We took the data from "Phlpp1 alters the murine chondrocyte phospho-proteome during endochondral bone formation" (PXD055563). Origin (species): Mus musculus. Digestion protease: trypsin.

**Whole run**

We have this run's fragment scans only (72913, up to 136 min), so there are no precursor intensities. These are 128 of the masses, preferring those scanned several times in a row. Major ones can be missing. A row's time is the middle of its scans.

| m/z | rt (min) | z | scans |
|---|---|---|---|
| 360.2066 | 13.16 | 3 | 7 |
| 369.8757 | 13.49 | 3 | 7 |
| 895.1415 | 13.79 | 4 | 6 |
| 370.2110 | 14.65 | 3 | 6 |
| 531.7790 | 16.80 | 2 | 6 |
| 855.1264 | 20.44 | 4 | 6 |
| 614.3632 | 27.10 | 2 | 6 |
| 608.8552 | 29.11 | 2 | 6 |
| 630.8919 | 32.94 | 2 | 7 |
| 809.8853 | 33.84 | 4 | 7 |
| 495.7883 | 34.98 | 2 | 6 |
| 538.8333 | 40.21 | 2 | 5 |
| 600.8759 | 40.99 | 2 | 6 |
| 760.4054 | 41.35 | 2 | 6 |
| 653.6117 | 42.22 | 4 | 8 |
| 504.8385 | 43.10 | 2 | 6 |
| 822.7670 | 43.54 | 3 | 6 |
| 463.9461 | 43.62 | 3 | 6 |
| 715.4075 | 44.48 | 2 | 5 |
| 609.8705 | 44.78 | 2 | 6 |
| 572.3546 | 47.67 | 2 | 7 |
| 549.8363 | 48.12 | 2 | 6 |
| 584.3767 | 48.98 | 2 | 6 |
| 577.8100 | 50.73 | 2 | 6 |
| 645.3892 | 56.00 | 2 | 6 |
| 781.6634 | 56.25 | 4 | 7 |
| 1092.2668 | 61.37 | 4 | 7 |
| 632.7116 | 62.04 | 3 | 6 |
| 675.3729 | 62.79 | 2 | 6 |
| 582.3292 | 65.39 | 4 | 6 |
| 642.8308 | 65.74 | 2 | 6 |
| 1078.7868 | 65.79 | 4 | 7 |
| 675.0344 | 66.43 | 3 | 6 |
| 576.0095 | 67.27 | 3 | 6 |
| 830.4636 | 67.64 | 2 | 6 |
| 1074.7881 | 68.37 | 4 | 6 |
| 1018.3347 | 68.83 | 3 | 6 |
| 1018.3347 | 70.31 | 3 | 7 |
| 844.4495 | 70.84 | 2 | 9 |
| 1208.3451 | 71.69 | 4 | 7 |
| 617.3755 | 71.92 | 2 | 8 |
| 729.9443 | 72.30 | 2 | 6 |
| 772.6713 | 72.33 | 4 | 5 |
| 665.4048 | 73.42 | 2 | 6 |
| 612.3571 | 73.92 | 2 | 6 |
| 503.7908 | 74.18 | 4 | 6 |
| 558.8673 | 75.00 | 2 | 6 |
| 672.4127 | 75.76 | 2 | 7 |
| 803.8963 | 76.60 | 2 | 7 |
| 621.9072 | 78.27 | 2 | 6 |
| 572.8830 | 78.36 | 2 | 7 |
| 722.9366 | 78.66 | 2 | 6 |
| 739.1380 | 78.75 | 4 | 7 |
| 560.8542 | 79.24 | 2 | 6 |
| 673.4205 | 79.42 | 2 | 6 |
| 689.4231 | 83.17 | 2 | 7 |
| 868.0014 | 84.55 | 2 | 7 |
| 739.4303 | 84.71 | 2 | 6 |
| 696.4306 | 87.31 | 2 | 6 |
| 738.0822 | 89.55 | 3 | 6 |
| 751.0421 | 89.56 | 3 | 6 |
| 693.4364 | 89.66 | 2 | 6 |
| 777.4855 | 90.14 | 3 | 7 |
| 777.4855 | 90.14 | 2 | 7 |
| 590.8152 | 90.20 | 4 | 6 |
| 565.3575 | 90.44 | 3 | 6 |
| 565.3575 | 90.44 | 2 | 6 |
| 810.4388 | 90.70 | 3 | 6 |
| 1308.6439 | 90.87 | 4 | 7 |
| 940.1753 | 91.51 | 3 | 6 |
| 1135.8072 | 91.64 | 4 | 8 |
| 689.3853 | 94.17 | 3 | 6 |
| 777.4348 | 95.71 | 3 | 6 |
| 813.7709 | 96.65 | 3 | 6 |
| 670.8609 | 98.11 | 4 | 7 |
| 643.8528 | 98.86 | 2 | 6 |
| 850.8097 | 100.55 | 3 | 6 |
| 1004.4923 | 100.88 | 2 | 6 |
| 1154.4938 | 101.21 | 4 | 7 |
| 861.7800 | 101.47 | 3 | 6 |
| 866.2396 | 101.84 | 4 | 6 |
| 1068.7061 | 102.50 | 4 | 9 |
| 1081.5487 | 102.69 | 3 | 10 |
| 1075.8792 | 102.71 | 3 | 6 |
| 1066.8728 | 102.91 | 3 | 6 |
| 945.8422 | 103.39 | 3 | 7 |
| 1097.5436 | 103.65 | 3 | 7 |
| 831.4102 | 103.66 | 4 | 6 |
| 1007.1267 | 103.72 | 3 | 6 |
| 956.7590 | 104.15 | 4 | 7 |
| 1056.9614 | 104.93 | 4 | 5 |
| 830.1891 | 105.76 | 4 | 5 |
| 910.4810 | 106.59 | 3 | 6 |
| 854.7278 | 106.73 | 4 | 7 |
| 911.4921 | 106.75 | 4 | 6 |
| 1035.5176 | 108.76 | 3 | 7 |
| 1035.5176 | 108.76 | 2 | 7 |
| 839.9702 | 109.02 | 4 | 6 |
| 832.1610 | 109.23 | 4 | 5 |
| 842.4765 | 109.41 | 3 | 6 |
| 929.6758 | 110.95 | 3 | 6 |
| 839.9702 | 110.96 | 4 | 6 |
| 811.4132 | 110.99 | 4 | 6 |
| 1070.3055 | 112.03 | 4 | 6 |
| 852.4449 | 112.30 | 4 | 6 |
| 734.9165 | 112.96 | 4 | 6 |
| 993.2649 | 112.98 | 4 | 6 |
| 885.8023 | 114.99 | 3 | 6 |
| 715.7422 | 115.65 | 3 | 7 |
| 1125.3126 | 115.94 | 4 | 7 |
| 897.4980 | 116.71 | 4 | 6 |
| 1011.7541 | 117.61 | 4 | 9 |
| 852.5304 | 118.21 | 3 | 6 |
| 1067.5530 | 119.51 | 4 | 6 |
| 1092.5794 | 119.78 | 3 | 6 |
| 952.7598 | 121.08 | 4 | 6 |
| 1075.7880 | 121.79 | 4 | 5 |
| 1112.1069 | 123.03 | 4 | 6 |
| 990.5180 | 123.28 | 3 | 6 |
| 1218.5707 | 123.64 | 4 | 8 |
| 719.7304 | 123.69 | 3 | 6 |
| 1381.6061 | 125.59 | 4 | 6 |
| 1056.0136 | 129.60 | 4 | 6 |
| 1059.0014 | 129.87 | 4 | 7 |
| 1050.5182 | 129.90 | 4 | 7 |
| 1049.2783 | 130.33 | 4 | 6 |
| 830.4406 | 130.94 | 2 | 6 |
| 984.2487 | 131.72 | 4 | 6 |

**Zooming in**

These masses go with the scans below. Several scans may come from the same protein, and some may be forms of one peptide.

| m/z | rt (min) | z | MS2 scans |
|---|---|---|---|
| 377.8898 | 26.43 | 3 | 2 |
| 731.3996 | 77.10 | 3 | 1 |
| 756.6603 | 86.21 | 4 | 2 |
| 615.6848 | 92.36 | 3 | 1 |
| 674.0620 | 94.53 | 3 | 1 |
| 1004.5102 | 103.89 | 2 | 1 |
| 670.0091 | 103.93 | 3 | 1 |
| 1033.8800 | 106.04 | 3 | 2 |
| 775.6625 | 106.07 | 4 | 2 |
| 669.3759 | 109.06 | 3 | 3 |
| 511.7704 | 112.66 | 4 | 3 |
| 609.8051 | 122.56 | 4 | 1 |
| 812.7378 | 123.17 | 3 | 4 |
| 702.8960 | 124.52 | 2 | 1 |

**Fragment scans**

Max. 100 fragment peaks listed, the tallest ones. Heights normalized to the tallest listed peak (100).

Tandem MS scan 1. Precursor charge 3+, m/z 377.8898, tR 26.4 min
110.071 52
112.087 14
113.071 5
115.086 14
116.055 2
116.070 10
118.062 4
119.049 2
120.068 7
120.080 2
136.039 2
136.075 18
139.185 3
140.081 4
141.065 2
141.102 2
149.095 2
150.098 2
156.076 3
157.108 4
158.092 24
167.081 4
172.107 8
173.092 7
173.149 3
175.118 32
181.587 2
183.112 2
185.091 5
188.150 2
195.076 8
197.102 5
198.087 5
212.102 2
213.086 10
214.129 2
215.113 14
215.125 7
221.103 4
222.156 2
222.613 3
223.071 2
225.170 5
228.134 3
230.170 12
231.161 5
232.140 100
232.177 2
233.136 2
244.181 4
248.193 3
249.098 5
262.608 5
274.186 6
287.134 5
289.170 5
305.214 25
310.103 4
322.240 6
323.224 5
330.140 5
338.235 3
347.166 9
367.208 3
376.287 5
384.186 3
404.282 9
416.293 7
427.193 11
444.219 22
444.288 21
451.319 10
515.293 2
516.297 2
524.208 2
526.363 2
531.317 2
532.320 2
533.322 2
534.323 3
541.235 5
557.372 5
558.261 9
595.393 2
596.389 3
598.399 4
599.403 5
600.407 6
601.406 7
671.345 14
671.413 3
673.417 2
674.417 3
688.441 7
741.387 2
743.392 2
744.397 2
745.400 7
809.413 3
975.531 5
Best hit: (tmtpro)-RLNPDGR (confidence 0.99)
Peaks accounted for: 232.14 (y2), 175.12 (y1), 305.21 (cleaved tag), 158.09 (y1-NH3), 444.22 (y4), 671.35 (y6), 215.11 (y2-NH3), 112.09 (imm(R-NH3)), 427.19 (y4-NH3), 347.17 (y3), 558.26 (y5), 688.44 (b3), 541.24 (y5-NH3), 330.14 (y3-NH3), 557.37 (b2-NH3), 231.16 (b1++), 157.11 (y1-H2O), 222.61 (y4++), 671.41 (b3-NH3), 214.13 (y2-H2O)

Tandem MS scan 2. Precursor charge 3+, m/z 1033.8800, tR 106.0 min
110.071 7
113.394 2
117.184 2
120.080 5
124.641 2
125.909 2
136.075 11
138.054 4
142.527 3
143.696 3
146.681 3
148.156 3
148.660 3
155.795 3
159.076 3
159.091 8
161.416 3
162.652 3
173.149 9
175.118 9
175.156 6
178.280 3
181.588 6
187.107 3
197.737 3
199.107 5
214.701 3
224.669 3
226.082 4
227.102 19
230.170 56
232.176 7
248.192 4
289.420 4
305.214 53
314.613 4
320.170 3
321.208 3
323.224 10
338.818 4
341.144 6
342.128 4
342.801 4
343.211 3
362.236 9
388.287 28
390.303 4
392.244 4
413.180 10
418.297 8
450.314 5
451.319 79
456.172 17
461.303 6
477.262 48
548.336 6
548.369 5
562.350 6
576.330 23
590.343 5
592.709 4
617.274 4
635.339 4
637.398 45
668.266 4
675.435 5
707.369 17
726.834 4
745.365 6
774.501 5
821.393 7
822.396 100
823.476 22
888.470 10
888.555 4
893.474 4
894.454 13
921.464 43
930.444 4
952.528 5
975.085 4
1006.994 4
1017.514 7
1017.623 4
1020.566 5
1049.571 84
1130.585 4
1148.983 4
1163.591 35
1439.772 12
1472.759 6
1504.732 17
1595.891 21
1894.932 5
Best hit: (tmtpro)-GDVMDVIEK(tmtpro)PENDPEWWK(tmtpro) (confidence 0.99)
Peaks accounted for: 822.40 (b5), 1049.57 (y5), 451.32 (y1), 305.21 (cleaved tag), 477.26 (b2), 637.40 (y2), 921.46 (b6), 1163.59 (b8), 576.33 (b3), 823.48 (y3), 1595.89 (b9), 227.10 (int(PE)), 1504.73 (y9), 707.37 (b4), 456.17 (int(PEND)), 413.18 (int(PEW)), 362.24 (b1), 159.09 (imm(W)), 1017.51 (b13-NH3++), 341.14 (int(PEN)), 562.35 (int(EK(tmtpro))), 548.34 (a3), 774.50 (int(VIEK(tmtpro))), 199.11 (int(PE-CO)), 675.44 (int(IEK(tmtpro))), 342.13 (int(DPE)), 893.47 (a6)

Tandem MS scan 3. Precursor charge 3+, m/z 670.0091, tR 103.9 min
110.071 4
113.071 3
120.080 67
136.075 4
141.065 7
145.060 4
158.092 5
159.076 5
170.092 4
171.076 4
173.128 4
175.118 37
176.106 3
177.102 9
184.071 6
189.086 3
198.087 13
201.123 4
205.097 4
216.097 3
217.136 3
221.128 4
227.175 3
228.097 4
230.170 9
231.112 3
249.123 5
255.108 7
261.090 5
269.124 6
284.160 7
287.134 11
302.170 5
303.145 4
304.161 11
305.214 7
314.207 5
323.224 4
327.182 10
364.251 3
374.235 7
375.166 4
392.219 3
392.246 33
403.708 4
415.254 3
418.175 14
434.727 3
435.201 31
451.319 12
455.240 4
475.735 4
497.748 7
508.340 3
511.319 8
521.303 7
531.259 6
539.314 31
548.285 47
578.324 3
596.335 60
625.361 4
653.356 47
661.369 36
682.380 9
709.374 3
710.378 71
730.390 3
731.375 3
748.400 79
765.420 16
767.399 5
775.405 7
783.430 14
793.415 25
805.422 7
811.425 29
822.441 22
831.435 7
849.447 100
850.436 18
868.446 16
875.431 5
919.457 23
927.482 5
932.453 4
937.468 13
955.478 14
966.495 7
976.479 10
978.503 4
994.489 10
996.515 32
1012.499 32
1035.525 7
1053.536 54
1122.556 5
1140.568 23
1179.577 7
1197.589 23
Best hit: (tmtpro)-SFGGGTGSGFTSLLMER (confidence 0.99)
Peaks accounted for: 849.45 (y7), 748.40 (y6), 710.38 (b5), 120.08 (imm(F)), 596.34 (b3), 1053.54 (y9), 548.29 (y4), 653.36 (b4), 175.12 (y1), 661.37 (y5), 392.25 (b1), 1012.50 (b9), 996.52 (y8), 539.31 (b2), 435.20 (y3), 811.43 (b6), 793.42 (b6-H2O), 1197.59 (y11), 1140.57 (y10), 850.44 (b7-H2O), 868.45 (b7), 955.48 (b8), 418.18 (y3-NH3), 783.43 (a6), 198.09 (int(GGT-H2O)), 937.47 (b8-H2O), 287.13 (y2-NH3), 304.16 (y2), 994.49 (b9-H2O), 682.38 (a5), 177.10 (int(FG-CO)), 511.32 (a2), 305.21 (cleaved tag), 284.16 (int(TSL-H2O)), 521.30 (b2-H2O), 831.44 (y7-H2O), 141.07 (int(GT-H2O)), 1179.58 (y11-H2O), 1035.53 (y9-H2O), 531.26 (y4-NH3), 302.17 (int(TSL)), 1122.56 (y10-H2O), 159.08 (int(GT)), 249.12 (int(FT)), 927.48 (a8), 158.09 (y1-NH3), 314.21 (int(SLL)), 261.09 (int(ME)), 201.12 (int(SL)), 205.10 (int(FG)), 171.08 (int(TS-H2O)), 625.36 (a4), 221.13 (int(FT-CO)), 173.13 (int(SL-CO)), 978.50 (y8-H2O), 145.06 (int(GS)), 578.32 (b3-H2O), 731.38 (y6-NH3), 364.25 (a1), 415.25 (int(TSLL)), 231.11 (int(FT-H2O)), 227.18 (int(LL)), 216.10 (int(GGT)), 189.09 (int(TS)), 730.39 (y6-H2O)

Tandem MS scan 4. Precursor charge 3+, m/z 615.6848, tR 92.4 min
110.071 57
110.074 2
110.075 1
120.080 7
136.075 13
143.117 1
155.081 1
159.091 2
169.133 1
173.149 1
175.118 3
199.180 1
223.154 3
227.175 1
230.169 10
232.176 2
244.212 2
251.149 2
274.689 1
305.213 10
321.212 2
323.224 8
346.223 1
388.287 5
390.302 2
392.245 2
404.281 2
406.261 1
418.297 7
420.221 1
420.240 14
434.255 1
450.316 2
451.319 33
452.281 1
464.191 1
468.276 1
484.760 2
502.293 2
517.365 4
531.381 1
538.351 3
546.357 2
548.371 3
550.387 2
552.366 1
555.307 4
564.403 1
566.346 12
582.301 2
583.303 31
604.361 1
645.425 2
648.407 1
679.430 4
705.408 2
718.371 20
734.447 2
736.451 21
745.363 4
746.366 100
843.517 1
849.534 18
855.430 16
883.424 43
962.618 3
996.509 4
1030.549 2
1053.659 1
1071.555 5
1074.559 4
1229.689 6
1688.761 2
Best hit: (tmtpro)-DYYHILGIDK(tmtpro) (confidence 0.99)
Peaks accounted for: 746.37 (b3), 110.07 (imm(H)), 883.42 (b4), 451.32 (y1), 583.30 (b2), 736.45 (y4), 718.37 (a3), 849.53 (y5), 855.43 (a4), 420.24 (b1), 136.08 (imm(Y)), 566.35 (y2), 305.21 (cleaved tag), 996.51 (b5), 679.43 (y3), 223.15 (int(HI-CO)), 962.62 (y6), 251.15 (int(HI)), 392.25 (a1), 199.18 (int(IL-CO)), 464.19 (int(YYH)), 227.18 (int(IL))

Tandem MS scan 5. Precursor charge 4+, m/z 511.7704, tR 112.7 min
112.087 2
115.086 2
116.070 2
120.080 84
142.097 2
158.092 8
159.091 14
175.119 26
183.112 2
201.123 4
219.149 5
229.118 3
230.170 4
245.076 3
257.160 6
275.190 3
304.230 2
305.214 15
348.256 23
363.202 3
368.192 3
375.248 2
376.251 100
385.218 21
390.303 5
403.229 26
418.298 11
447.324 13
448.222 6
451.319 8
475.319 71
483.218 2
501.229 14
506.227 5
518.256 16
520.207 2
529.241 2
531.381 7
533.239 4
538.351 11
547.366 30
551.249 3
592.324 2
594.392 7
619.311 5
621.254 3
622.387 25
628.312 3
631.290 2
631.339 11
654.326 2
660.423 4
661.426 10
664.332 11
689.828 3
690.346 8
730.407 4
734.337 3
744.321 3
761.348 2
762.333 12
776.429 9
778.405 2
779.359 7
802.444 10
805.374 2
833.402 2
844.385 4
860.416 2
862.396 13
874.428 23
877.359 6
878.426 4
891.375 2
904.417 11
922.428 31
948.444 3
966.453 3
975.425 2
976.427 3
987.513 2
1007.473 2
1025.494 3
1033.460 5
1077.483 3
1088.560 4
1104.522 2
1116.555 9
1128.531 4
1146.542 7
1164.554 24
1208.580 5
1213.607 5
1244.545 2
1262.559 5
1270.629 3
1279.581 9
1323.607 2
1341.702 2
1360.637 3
Best hit: (tmtpro)-AVFVDLEPTVIDEVR with a calcium ion in place of two protons (+37.947 Da); the site is not settled (confidence 0.90)
Peaks accounted for: 376.25 (b1), 120.08 (imm(F)), 475.32 (b2), 403.23 (y3), 175.12 (y1), 622.39 (b3), 874.43 (b5), 348.26 (a1), 385.22 (y3-H2O), 518.26 (y4), 305.21 (cleaved tag), 501.23 (y4-NH3), 447.32 (a2), 631.34 (y5), 1116.56 (b7), 158.09 (y1-NH3), 594.39 (a3), 257.16 (y2-NH3), 1213.61 (b8), 730.41 (y6), 201.12 (int(TV)), 1088.56 (a7), 245.08 (int(DE)), 229.12 (int(ID)), 1323.61 (y11), 183.11 (int(TV-H2O)), 987.51 (b6), 112.09 (imm(R-NH3))

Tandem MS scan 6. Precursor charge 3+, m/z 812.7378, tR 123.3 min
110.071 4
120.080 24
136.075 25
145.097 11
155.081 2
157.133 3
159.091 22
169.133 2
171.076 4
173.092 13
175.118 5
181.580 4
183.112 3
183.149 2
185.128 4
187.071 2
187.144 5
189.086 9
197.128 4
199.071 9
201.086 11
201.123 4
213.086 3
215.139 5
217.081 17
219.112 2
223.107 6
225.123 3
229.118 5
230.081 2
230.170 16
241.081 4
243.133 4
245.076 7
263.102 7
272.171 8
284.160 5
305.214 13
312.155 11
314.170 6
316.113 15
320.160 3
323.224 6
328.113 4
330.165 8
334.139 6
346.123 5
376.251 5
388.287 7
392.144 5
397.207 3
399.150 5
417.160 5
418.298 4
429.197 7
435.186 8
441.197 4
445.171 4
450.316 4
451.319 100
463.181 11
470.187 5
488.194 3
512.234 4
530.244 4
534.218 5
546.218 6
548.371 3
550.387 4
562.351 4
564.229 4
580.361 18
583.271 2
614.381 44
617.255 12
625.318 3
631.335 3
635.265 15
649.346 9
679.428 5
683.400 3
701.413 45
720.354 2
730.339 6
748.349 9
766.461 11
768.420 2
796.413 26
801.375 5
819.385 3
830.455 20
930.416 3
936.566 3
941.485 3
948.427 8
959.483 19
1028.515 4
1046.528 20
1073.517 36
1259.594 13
Best hit: TAFDEAIAELDTLSEESYK(tmtpro) (confidence 0.99)
Peaks accounted for: 451.32 (y1), 701.41 (y3), 614.38 (y2), 136.08 (imm(Y)), 120.08 (imm(F)), 830.46 (y4), 1046.53 (y6), 217.08 (int(DT)), 635.27 (b6), 316.11 (int(DEA)), 173.09 (b2), 305.21 (cleaved tag), 617.26 (b6-H2O), 312.16 (int(LDT-H2O)), 201.09 (int(EA)), 463.18 (int(AFDE)), 145.10 (a2), 748.35 (b7), 189.09 (int(DT-CO)), 199.07 (int(DT-H2O)), 435.19 (b4), 948.43 (b9), 330.17 (int(LDT)), 429.20 (int(DEAI)), 245.08 (int(DE)), 263.10 (int(FD)), 314.17 (int(EAI)), 730.34 (b7-H2O), 546.22 (b5-H2O), 334.14 (int(AFD)), 187.14 (int(TL-CO)), 229.12 (int(LD)), 392.14 (int(FDE)), 215.14 (int(TL)), 346.12 (int(SEE)), 801.38 (b8-H2O), 328.11 (int(SEE-H2O)), 1028.52 (y6-H2O), 201.12 (int(LS)), 185.13 (int(AI)), 243.13 (int(EL)), 564.23 (b5), 197.13 (int(TL-H2O)), 183.11 (int(LS-H2O)), 819.39 (b8), 930.42 (b9-H2O), 683.40 (y3-H2O), 157.13 (int(AI-CO)), 320.16 (b3), 225.12 (int(EL-H2O)), 941.49 (y5-H2O), 155.08 (b2-H2O), 219.11 (int(AF)), 720.35 (a7)

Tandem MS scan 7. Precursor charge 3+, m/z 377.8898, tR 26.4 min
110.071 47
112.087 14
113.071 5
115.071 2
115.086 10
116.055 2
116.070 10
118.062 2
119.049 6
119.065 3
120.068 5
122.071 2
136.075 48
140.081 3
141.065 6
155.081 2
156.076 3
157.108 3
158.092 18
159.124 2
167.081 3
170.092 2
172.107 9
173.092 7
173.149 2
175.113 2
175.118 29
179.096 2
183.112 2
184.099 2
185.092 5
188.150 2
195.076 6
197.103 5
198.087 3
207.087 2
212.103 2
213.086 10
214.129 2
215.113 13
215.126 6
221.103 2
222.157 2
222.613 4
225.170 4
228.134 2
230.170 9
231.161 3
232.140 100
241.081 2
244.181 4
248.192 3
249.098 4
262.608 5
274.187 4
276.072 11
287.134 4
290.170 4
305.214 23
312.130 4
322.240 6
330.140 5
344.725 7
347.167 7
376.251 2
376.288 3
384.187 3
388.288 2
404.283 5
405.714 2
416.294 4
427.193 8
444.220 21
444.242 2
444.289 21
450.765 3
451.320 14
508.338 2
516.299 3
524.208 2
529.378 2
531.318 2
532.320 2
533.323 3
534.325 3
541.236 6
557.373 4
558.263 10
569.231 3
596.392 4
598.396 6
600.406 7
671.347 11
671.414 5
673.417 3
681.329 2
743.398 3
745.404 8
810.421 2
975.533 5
Same precursor as scan 1 and at about the same time. Recurring here: that scan's b1++, y1, y2, y3, y4, y4++, y5 and y6.
Best hit: (tmtpro)-RLNPDGR (confidence 0.99)
Peaks accounted for: 232.14 (y2), 175.12 (y1), 305.21 (cleaved tag), 444.22 (y4), 158.09 (y1-NH3), 112.09 (imm(R-NH3)), 215.11 (y2-NH3), 671.35 (y6), 558.26 (y5), 427.19 (y4-NH3), 347.17 (y3), 344.73 (b3++), 541.24 (y5-NH3), 330.14 (y3-NH3), 671.41 (b3-NH3), 222.61 (y4++), 557.37 (b2-NH3), 157.11 (y1-H2O), 231.16 (b1++), 450.77 (b5++), 214.13 (y2-H2O)

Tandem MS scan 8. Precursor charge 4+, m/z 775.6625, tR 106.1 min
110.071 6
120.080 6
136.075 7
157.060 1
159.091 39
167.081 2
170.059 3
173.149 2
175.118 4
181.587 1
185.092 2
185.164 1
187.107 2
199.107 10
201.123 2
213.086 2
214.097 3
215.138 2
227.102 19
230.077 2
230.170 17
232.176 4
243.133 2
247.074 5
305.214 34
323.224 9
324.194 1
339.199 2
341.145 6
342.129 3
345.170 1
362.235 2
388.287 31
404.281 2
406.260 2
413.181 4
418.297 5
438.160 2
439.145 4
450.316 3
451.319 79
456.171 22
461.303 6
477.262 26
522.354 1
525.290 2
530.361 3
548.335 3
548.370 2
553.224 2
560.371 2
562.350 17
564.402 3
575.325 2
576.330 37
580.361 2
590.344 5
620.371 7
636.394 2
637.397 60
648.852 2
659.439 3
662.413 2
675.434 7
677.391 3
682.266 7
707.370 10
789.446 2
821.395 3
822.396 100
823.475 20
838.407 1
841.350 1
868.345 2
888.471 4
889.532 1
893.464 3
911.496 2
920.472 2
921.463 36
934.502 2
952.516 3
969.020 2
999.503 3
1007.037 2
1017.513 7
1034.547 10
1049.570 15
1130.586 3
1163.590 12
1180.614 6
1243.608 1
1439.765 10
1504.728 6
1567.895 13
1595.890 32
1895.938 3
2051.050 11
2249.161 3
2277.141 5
The same neutral mass as scan 2, in a different charge state and at about the same time. The peaks in common include scan 2's b6, b8, b9, y1, y2, y3, y5 and y9.
Best hit: (tmtpro)-GDVMDVIEK(tmtpro)PENDPEWWK(tmtpro) (confidence 0.99)
Peaks accounted for: 822.40 (b5), 451.32 (y1), 637.40 (y2), 159.09 (imm(W)), 576.33 (b3), 921.46 (b6), 305.21 (cleaved tag), 1595.89 (b9), 477.26 (b2), 456.17 (int(PEND)), 823.48 (y3), 227.10 (int(PE)), 562.35 (int(EK(tmtpro))), 1049.57 (y5), 1567.90 (a9), 1163.59 (b8), 2051.05 (b13), 707.37 (b4), 1034.55 (b7), 199.11 (int(PE-CO)), 682.27 (int(PENDPE)), 1017.51 (b13-NH3++), 620.37 (y2-NH3), 675.43 (int(IEK(tmtpro))), 341.15 (int(PEN)), 1504.73 (y9), 247.07 (int(MD)), 2277.14 (b15), 413.18 (int(PEW)), 342.13 (int(DPE)), 548.34 (a3), 893.46 (a6), 2249.16 (a15), 952.52 (y4), 530.36 (int(K(tmtpro)P)), 215.14 (int(IE-CO)), 525.29 (y5++), 969.02 (y10++), 362.24 (b1), 185.09 (int(DP-CO)), 213.09 (int(DP)), 911.50 (b11++), 243.13 (int(IE)), 934.50 (y4-H2O), 230.08 (int(ND)), 789.45 (b9-H2O++), 553.22 (int(PENDP))

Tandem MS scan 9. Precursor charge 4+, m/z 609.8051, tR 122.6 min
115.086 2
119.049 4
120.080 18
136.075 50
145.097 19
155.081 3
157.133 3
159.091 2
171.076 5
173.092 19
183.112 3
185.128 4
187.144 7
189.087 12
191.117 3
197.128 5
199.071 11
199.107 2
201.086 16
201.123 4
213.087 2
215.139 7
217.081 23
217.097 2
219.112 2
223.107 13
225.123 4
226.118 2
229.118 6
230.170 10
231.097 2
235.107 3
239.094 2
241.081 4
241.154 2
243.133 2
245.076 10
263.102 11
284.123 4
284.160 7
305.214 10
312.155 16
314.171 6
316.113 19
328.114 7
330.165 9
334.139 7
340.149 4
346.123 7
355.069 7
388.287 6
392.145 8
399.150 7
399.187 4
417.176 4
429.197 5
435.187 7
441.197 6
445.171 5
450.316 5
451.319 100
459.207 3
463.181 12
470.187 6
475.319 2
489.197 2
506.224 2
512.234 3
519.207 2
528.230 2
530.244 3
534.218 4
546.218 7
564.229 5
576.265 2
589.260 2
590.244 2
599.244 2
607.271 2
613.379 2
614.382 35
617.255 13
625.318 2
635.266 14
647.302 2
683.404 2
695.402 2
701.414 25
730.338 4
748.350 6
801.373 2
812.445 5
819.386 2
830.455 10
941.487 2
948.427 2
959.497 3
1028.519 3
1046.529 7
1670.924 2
The same neutral mass as scan 6, in a different charge state. Recurring here: that scan's b7, b8, b9, y1, y2, y3, y4 and y6.
Best hit: TAFDEAIAELDTLSEESYK(tmtpro) (confidence 0.99)
Peaks accounted for: 451.32 (y1), 136.08 (imm(Y)), 614.38 (y2), 701.41 (y3), 217.08 (int(DT)), 145.10 (a2), 316.11 (int(DEA)), 173.09 (b2), 120.08 (imm(F)), 312.16 (int(LDT-H2O)), 201.09 (int(EA)), 635.27 (b6), 617.26 (b6-H2O), 463.18 (int(AFDE)), 189.09 (int(DT-CO)), 199.07 (int(DT-H2O)), 263.10 (int(FD)), 305.21 (cleaved tag), 245.08 (int(DE)), 830.46 (y4), 330.17 (int(LDT)), 392.15 (int(FDE)), 435.19 (b4), 328.11 (int(SEE-H2O)), 187.14 (int(TL-CO)), 346.12 (int(SEE)), 215.14 (int(TL)), 334.14 (int(AFD)), 1046.53 (y6), 546.22 (b5-H2O), 229.12 (int(LD)), 748.35 (b7), 314.17 (int(EAI)), 197.13 (int(TL-H2O)), 812.45 (y4-H2O), 429.20 (int(DEAI)), 564.23 (b5), 417.18 (b4-H2O), 730.34 (b7-H2O), 185.13 (int(AI)), 225.12 (int(EL-H2O)), 201.12 (int(LS)), 155.08 (b2-H2O), 959.50 (y5), 459.21 (int(ELDT)), 183.11 (int(LS-H2O)), 235.11 (int(FD-CO)), 1028.52 (y6-H2O), 157.13 (int(AI-CO)), 191.12 (int(AF-CO)), 941.49 (y5-H2O), 243.13 (int(EL)), 948.43 (b9), 801.37 (b8-H2O), 607.27 (a6), 219.11 (int(AF)), 819.39 (b8), 683.40 (y3-H2O)

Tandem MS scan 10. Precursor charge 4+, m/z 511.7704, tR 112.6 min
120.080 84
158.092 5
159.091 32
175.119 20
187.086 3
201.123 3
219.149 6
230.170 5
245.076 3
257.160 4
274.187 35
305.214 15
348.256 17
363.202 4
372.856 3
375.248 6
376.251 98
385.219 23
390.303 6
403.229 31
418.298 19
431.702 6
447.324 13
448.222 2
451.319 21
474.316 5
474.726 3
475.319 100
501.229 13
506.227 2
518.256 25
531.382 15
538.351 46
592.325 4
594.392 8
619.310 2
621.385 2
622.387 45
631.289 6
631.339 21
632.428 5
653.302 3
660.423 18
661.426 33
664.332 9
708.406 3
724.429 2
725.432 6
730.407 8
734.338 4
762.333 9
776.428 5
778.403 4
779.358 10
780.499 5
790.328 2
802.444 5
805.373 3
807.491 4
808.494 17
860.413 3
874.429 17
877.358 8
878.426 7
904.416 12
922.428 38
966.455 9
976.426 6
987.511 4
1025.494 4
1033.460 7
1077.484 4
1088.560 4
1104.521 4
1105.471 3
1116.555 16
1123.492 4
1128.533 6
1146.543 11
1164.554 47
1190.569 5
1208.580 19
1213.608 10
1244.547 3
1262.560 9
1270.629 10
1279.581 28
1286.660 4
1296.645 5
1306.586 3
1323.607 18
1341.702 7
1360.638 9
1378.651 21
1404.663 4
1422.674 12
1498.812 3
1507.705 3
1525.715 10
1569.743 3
The same precursor as scan 5 and at about the same time. A modification may sit on another residue here, which would move the fragments between the two sites. Recurring here: scan 5's b7, b8, y1, y3, y4, y5, y6 and y11.
Best hit: (tmtpro)-AVFVDLEPTVIDEVR, carrying a calcium ion in place of two protons (+37.947 Da) at an undetermined site (confidence 0.90)
Peaks accounted for: 475.32 (b2), 376.25 (b1), 120.08 (imm(F)), 622.39 (b3), 274.19 (y2), 403.23 (y3), 518.26 (y4), 385.22 (y3-H2O), 631.34 (y5), 175.12 (y1), 1208.58 (y10), 1323.61 (y11), 348.26 (a1), 1116.56 (b7), 305.21 (cleaved tag), 447.32 (a2), 501.23 (y4-NH3), 1422.67 (y12), 1213.61 (b8), 594.39 (a3), 730.41 (y6), 1296.65 (b9-H2O), 1190.57 (y10-H2O), 158.09 (y1-NH3), 1077.48 (y9-H2O), 1088.56 (a7), 1404.66 (y12-H2O), 257.16 (y2-NH3), 1306.59 (y11-NH3), 653.30 (y11-H2O++), 1569.74 (y13), 201.12 (int(TV)), 245.08 (int(DE))

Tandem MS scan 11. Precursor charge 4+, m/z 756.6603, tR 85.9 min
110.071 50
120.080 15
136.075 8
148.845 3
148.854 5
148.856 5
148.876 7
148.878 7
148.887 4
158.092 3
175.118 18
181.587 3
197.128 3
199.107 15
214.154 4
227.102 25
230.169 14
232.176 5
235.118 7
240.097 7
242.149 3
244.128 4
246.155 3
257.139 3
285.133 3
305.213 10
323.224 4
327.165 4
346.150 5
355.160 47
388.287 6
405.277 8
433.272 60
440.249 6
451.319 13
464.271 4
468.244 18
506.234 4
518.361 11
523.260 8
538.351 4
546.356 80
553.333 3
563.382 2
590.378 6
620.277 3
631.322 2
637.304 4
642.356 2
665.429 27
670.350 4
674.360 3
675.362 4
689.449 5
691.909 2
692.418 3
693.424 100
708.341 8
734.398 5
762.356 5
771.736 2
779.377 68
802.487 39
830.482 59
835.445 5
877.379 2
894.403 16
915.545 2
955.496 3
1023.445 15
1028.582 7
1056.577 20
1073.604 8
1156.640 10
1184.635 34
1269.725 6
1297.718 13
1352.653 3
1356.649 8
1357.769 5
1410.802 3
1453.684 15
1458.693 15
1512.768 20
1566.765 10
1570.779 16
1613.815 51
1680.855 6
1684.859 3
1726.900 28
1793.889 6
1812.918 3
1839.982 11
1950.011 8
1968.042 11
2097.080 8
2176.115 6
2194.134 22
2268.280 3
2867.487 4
Best hit: (tmtpro)-QLFHPEQLITGK(tmtpro)EDAANNYAR (confidence 0.99)
Peaks accounted for: 693.42 (b3), 546.36 (b2), 779.38 (y7), 433.27 (b1), 830.48 (b4), 1613.82 (y12), 110.07 (imm(H)), 355.16 (int(PEQ)), 802.49 (a4), 1184.64 (b7), 1726.90 (y13), 665.43 (a3), 227.10 (int(PE)), 2194.13 (y17), 1056.58 (b6), 1512.77 (y11), 468.24 (int(PEQL)), 175.12 (y1), 894.40 (y8), 120.08 (imm(F)), 199.11 (int(PE-CO)), 1023.45 (y9), 1297.72 (b8), 1839.98 (y14), 518.36 (a2), 1968.04 (y15), 1156.64 (a7), 305.21 (cleaved tag), 136.08 (imm(Y)), 523.26 (y4), 2097.08 (y16), 708.34 (y6), 405.28 (a1), 235.12 (int(HP)), 1028.58 (a6), 2176.12 (y17-H2O), 1269.73 (a8), 734.40 (int(GK(tmtpro)ED)), 762.36 (y7-NH3), 214.15 (int(QL-CO)), 506.23 (y4-NH3), 464.27 (b5++), 637.30 (y5), 620.28 (y5-NH3), 242.15 (int(QL)), 158.09 (y1-NH3), 1410.80 (b9), 246.16 (y2), 285.13 (int(FH)), 257.14 (int(FH-CO)), 877.38 (y8-NH3)

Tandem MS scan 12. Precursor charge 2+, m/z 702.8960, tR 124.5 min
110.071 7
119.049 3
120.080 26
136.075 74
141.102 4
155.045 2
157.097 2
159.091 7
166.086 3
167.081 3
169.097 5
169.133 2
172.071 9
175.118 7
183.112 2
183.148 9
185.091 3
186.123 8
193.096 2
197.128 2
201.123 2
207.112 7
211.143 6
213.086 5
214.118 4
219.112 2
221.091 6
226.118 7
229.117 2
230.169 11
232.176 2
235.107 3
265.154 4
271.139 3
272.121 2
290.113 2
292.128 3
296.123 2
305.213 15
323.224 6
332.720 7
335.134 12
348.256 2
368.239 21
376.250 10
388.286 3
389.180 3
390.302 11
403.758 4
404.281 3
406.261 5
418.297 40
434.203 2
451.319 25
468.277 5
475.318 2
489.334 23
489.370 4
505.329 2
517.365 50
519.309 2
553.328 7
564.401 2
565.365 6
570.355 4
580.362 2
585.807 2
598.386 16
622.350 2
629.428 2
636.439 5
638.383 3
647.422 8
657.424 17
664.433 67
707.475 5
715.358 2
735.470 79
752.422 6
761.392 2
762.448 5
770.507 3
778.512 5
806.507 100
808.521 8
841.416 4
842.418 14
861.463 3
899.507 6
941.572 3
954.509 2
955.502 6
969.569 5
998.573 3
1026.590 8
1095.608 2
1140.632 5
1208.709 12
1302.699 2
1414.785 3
Best hit: (tmtpro)-LVFAAYGNVF (confidence 0.99)
Peaks accounted for: 806.51 (b5), 735.47 (b4), 136.08 (imm(Y)), 664.43 (b3), 517.37 (b2), 418.30 (b1), 120.08 (imm(F)), 305.21 (cleaved tag), 335.13 (int(YGN)), 390.30 (a1), 172.07 (int(GN)), 186.12 (int(NV-CO)), 1026.59 (b7), 207.11 (int(AY-CO)), 221.09 (int(YG)), 1140.63 (b8), 707.48 (a4), 636.44 (a3), 969.57 (b6), 778.51 (a5), 214.12 (int(NV)), 489.37 (a2), 265.15 (y2), 235.11 (int(AY)), 271.14 (int(GNV)), 166.09 (y1), 292.13 (int(AYG)), 941.57 (a6), 193.10 (int(YG-CO)), 434.20 (int(YGNV)), 219.11 (int(FA))

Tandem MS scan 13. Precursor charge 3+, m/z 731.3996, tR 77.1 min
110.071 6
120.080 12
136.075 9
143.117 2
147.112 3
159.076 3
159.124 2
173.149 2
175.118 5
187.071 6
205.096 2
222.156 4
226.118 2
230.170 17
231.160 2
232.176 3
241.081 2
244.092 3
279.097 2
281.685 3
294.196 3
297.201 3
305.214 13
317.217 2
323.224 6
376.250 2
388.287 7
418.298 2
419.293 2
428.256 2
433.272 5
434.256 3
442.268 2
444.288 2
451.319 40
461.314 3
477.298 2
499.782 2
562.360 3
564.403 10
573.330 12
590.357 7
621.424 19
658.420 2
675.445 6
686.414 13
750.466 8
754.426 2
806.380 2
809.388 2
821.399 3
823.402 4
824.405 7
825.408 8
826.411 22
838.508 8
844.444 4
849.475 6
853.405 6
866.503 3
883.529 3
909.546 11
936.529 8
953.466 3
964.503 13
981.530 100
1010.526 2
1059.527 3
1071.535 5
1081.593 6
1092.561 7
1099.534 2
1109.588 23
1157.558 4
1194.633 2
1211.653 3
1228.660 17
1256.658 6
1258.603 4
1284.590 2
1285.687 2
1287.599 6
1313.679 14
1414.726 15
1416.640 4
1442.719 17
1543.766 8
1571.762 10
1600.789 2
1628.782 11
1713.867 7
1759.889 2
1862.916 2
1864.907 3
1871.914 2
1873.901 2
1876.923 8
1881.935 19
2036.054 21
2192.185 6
Best hit: (tmtpro)-REIYDQFGEEGLK(tmtpro) (confidence 0.99)
Peaks accounted for: 981.53 (b5), 451.32 (y1), 1109.59 (b6), 621.42 (y3), 1442.72 (b9), 1228.66 (a7), 1414.73 (a9), 1313.68 (b8), 305.21 (cleaved tag), 686.41 (b3-NH3), 964.50 (b5-NH3), 573.33 (b2-NH3), 120.08 (imm(F)), 1628.78 (b11), 1571.76 (b10), 564.40 (y2), 136.08 (imm(Y)), 750.47 (y4), 1543.77 (a10), 838.51 (a4), 936.53 (y6), 1713.87 (y12-H2O), 1092.56 (b6-NH3), 590.36 (b2), 1081.59 (a6), 187.07 (int(GE)), 1256.66 (b7), 2192.19 (precursor), 675.45 (a3), 849.48 (b4-NH3), 866.50 (b4), 1211.65 (y8), 562.36 (a2), 159.08 (int(GE-CO)), 244.09 (int(DQ)), 461.31 (b1), 806.38 (b11-NH3++), 1285.69 (a8), 279.10 (int(YD)), 1600.79 (a11), 1194.63 (y8-NH3), 231.16 (b1++), 205.10 (int(FG))

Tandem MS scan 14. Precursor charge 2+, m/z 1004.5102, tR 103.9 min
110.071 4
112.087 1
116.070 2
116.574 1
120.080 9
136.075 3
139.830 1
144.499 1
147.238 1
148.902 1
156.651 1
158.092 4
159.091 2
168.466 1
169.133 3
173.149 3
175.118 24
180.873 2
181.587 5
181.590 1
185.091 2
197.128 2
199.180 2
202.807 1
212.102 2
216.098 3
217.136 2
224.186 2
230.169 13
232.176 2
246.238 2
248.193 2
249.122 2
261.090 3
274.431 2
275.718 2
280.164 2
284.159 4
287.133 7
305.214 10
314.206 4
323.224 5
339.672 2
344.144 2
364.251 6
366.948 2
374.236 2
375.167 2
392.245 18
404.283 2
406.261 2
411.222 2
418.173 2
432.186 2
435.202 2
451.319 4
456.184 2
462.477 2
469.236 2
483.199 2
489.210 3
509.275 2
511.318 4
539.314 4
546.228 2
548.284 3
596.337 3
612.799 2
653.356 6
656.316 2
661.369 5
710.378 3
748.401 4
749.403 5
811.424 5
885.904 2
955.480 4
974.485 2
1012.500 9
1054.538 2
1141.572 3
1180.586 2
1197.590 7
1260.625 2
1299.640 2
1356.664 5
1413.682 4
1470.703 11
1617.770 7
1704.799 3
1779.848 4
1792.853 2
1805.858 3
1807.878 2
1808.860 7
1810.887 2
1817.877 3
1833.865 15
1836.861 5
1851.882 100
The same neutral mass as scan 3, in a different charge state and at about the same time. Shared peaks include that scan's b8, b9, y1, y3, y4, y5, y6 and y11.
Best hit: (tmtpro)-SFGGGTGSGFTSLLMER (confidence 0.99)
Peaks accounted for: 175.12 (y1), 392.25 (b1), 305.21 (cleaved tag), 120.08 (imm(F)), 1012.50 (b9), 1197.59 (y11), 287.13 (y2-NH3), 653.36 (b4), 364.25 (a1), 811.42 (b6), 661.37 (y5), 955.48 (b8), 158.09 (y1-NH3), 748.40 (y6), 511.32 (a2), 539.31 (b2), 314.21 (int(SLL)), 710.38 (b5), 548.28 (y4), 216.10 (int(GGT)), 596.34 (b3), 435.20 (y3), 1260.63 (b11), 418.17 (y3-NH3), 112.09 (imm(R-NH3))

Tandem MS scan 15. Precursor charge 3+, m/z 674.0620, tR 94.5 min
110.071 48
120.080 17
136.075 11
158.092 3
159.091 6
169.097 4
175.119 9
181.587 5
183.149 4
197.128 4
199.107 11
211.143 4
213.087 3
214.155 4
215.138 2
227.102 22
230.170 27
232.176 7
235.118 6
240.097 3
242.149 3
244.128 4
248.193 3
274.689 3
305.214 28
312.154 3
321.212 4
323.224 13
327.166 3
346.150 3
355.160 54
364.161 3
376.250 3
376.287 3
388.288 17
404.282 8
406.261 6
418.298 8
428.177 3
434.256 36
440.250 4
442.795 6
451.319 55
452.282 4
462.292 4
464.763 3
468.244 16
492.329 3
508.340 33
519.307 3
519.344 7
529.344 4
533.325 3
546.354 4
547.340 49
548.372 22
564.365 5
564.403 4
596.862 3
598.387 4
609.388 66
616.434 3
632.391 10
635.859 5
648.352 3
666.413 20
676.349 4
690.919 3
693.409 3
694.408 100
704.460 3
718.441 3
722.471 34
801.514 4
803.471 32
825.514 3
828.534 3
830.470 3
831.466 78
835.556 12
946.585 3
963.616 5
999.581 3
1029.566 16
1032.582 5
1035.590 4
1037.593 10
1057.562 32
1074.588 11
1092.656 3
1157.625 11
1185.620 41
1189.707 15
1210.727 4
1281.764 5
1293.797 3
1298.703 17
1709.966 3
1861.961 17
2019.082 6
Best hit: (tmtpro)-Q(deam)LFHPEQLITGK(tmtpro) (confidence 0.99)
Peaks accounted for: 694.41 (b3), 831.47 (b4), 609.39 (y3), 451.32 (y1), 355.16 (int(PEQ)), 547.34 (b2), 110.07 (imm(H)), 1185.62 (b7), 434.26 (b1), 722.47 (y4), 508.34 (y2), 1057.56 (b6), 803.47 (a4), 305.21 (cleaved tag), 227.10 (int(PE)), 666.41 (a3), 1298.70 (b8), 120.08 (imm(F)), 1029.57 (a6), 468.24 (int(PEQL)), 1189.71 (y8), 835.56 (y5), 199.11 (int(PE-CO)), 1157.63 (a7), 519.34 (a2), 235.12 (int(HP)), 406.26 (a1), 963.62 (y6), 214.16 (int(QL-CO)), 197.13 (int(IT-H2O)), 242.15 (int(QL)), 946.59 (y6-NH3), 704.46 (y4-H2O), 464.76 (b5++), 1092.66 (y7), 346.15 (int(HPE-H2O)), 364.16 (int(HPE)), 215.14 (int(IT))

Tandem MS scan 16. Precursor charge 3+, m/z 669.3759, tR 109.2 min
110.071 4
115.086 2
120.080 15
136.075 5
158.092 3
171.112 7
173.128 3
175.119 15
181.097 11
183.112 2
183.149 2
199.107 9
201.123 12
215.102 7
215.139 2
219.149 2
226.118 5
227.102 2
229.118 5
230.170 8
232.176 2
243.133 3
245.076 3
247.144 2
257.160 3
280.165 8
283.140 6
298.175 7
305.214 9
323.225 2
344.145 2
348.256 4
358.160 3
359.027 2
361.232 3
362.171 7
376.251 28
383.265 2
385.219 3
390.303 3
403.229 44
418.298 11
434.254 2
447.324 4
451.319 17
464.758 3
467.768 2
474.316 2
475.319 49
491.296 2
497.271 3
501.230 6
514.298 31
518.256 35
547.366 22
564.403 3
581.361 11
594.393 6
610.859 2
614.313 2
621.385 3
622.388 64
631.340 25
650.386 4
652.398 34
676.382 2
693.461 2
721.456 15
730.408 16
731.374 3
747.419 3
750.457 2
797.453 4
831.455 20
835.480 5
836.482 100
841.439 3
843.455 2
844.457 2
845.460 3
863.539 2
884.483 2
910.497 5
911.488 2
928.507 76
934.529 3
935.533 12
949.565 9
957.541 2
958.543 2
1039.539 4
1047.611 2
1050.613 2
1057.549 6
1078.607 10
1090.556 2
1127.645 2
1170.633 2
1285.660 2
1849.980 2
Relative to scan 5, this peptide measures about 37.95 Da lighter. The peaks in common include scan 5's b1, b2, b3, y1, y3, y4, y5 and y6. Moved by the same mass: scan 5's b5 to 836.48, b6 to 949.57, b7 to 1078.61, y11 to 1285.66.
Best hit: (tmtpro)-AVFVDLEPTVIDEVR (confidence 0.99)
Peaks accounted for: 836.48 (b5), 928.51 (y8), 622.39 (b3), 475.32 (b2), 403.23 (y3), 518.26 (y4), 376.25 (b1), 631.34 (y5), 831.46 (y7), 730.41 (y6), 120.08 (imm(F)), 721.46 (b4), 175.12 (y1), 201.12 (int(TV)), 181.10 (int(PT-H2O)), 1078.61 (b7), 305.21 (cleaved tag), 199.11 (int(PT)), 949.57 (b6), 280.17 (int(PTV-H2O)), 171.11 (int(PT-CO)), 298.18 (int(PTV)), 362.17 (int(FVD)), 215.10 (int(VD)), 594.39 (a3), 501.23 (y4-NH3), 1057.55 (y9), 910.50 (y8-H2O), 229.12 (int(DL)), 348.26 (a1), 1039.54 (y9-H2O), 447.32 (a2), 257.16 (y2-NH3), 464.76 (y8++), 158.09 (y1-NH3), 245.08 (int(DE)), 173.13 (int(TV-CO)), 385.22 (y3-H2O), 358.16 (int(DLE)), 243.13 (int(LE)), 344.15 (int(DEV)), 614.31 (y5-NH3), 693.46 (a4), 219.15 (int(VF-CO)), 247.14 (int(VF)), 227.10 (int(EP)), 1285.66 (y11), 183.11 (int(TV-H2O)), 911.49 (y8-NH3), 215.14 (int(LE-CO)), 1050.61 (a7), 1170.63 (y10)

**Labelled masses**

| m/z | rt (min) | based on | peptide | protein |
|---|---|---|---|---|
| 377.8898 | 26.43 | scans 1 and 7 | (tmtpro)-RLNPDGR | Dnajb4 (or a close relative) |
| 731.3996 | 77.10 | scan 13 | (tmtpro)-REIYDQFGEEGLK(tmtpro) | Dnajb4 |
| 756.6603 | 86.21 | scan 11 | (tmtpro)-QLFHPEQLITGK(tmtpro)EDAANNYAR | Tuba1b (or a close relative) |
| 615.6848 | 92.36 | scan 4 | (tmtpro)-DYYHILGIDK(tmtpro) | Dnajb4 |
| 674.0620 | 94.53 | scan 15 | (tmtpro)-Q(deam)LFHPEQLITGK(tmtpro) | Tuba1b (or a close relative) |
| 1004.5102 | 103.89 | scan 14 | (tmtpro)-SFGGGTGSGFTSLLMER | Tuba1b (or a close relative) |
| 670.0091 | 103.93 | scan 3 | (tmtpro)-SFGGGTGSGFTSLLMER | Tuba1b (or a close relative) |
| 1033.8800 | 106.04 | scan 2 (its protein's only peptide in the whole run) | (tmtpro)-GDVMDVIEK(tmtpro)PENDPEWWK(tmtpro) | Nck1 (rests on one peptide) |
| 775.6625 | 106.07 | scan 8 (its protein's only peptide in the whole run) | (tmtpro)-GDVMDVIEK(tmtpro)PENDPEWWK(tmtpro) | Nck1 (rests on one peptide) |
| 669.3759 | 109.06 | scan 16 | (tmtpro)-AVFVDLEPTVIDEVR | Tuba1b (or a close relative) |
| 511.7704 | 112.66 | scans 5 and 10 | (tmtpro)-AVFVDLEPTVIDEVR and a calcium ion in place of two protons (+37.947 Da), position not fixed by the fragments | Tuba1b (or a close relative) |
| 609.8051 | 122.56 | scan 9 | TAFDEAIAELDTLSEESYK(tmtpro) | Ywhaz |
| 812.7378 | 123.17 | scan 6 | TAFDEAIAELDTLSEESYK(tmtpro) | Ywhaz |
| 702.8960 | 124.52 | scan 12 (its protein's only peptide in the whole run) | (tmtpro)-LVFAAYGNVF | Wdr36 (rests on one peptide) |

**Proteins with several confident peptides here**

- Scans 1, 4, 7 and 13: 3 peptides of DnaJ homolog subfamily B member 4 (Dnajb4, Q9D832). These scans cover residues 4-13, 61-73 and 185-191 of its 337 residues. 1 of the peptides could also come from a close relative.
- Scans 3, 5, 10, 11, 14, 15 and 16: 4 peptides of Tubulin alpha-1B chain (Tuba1b, P05213). These scans cover residues 65-79, 85-105 and 140-156 of its 451 residues. Each could also come from a close relative.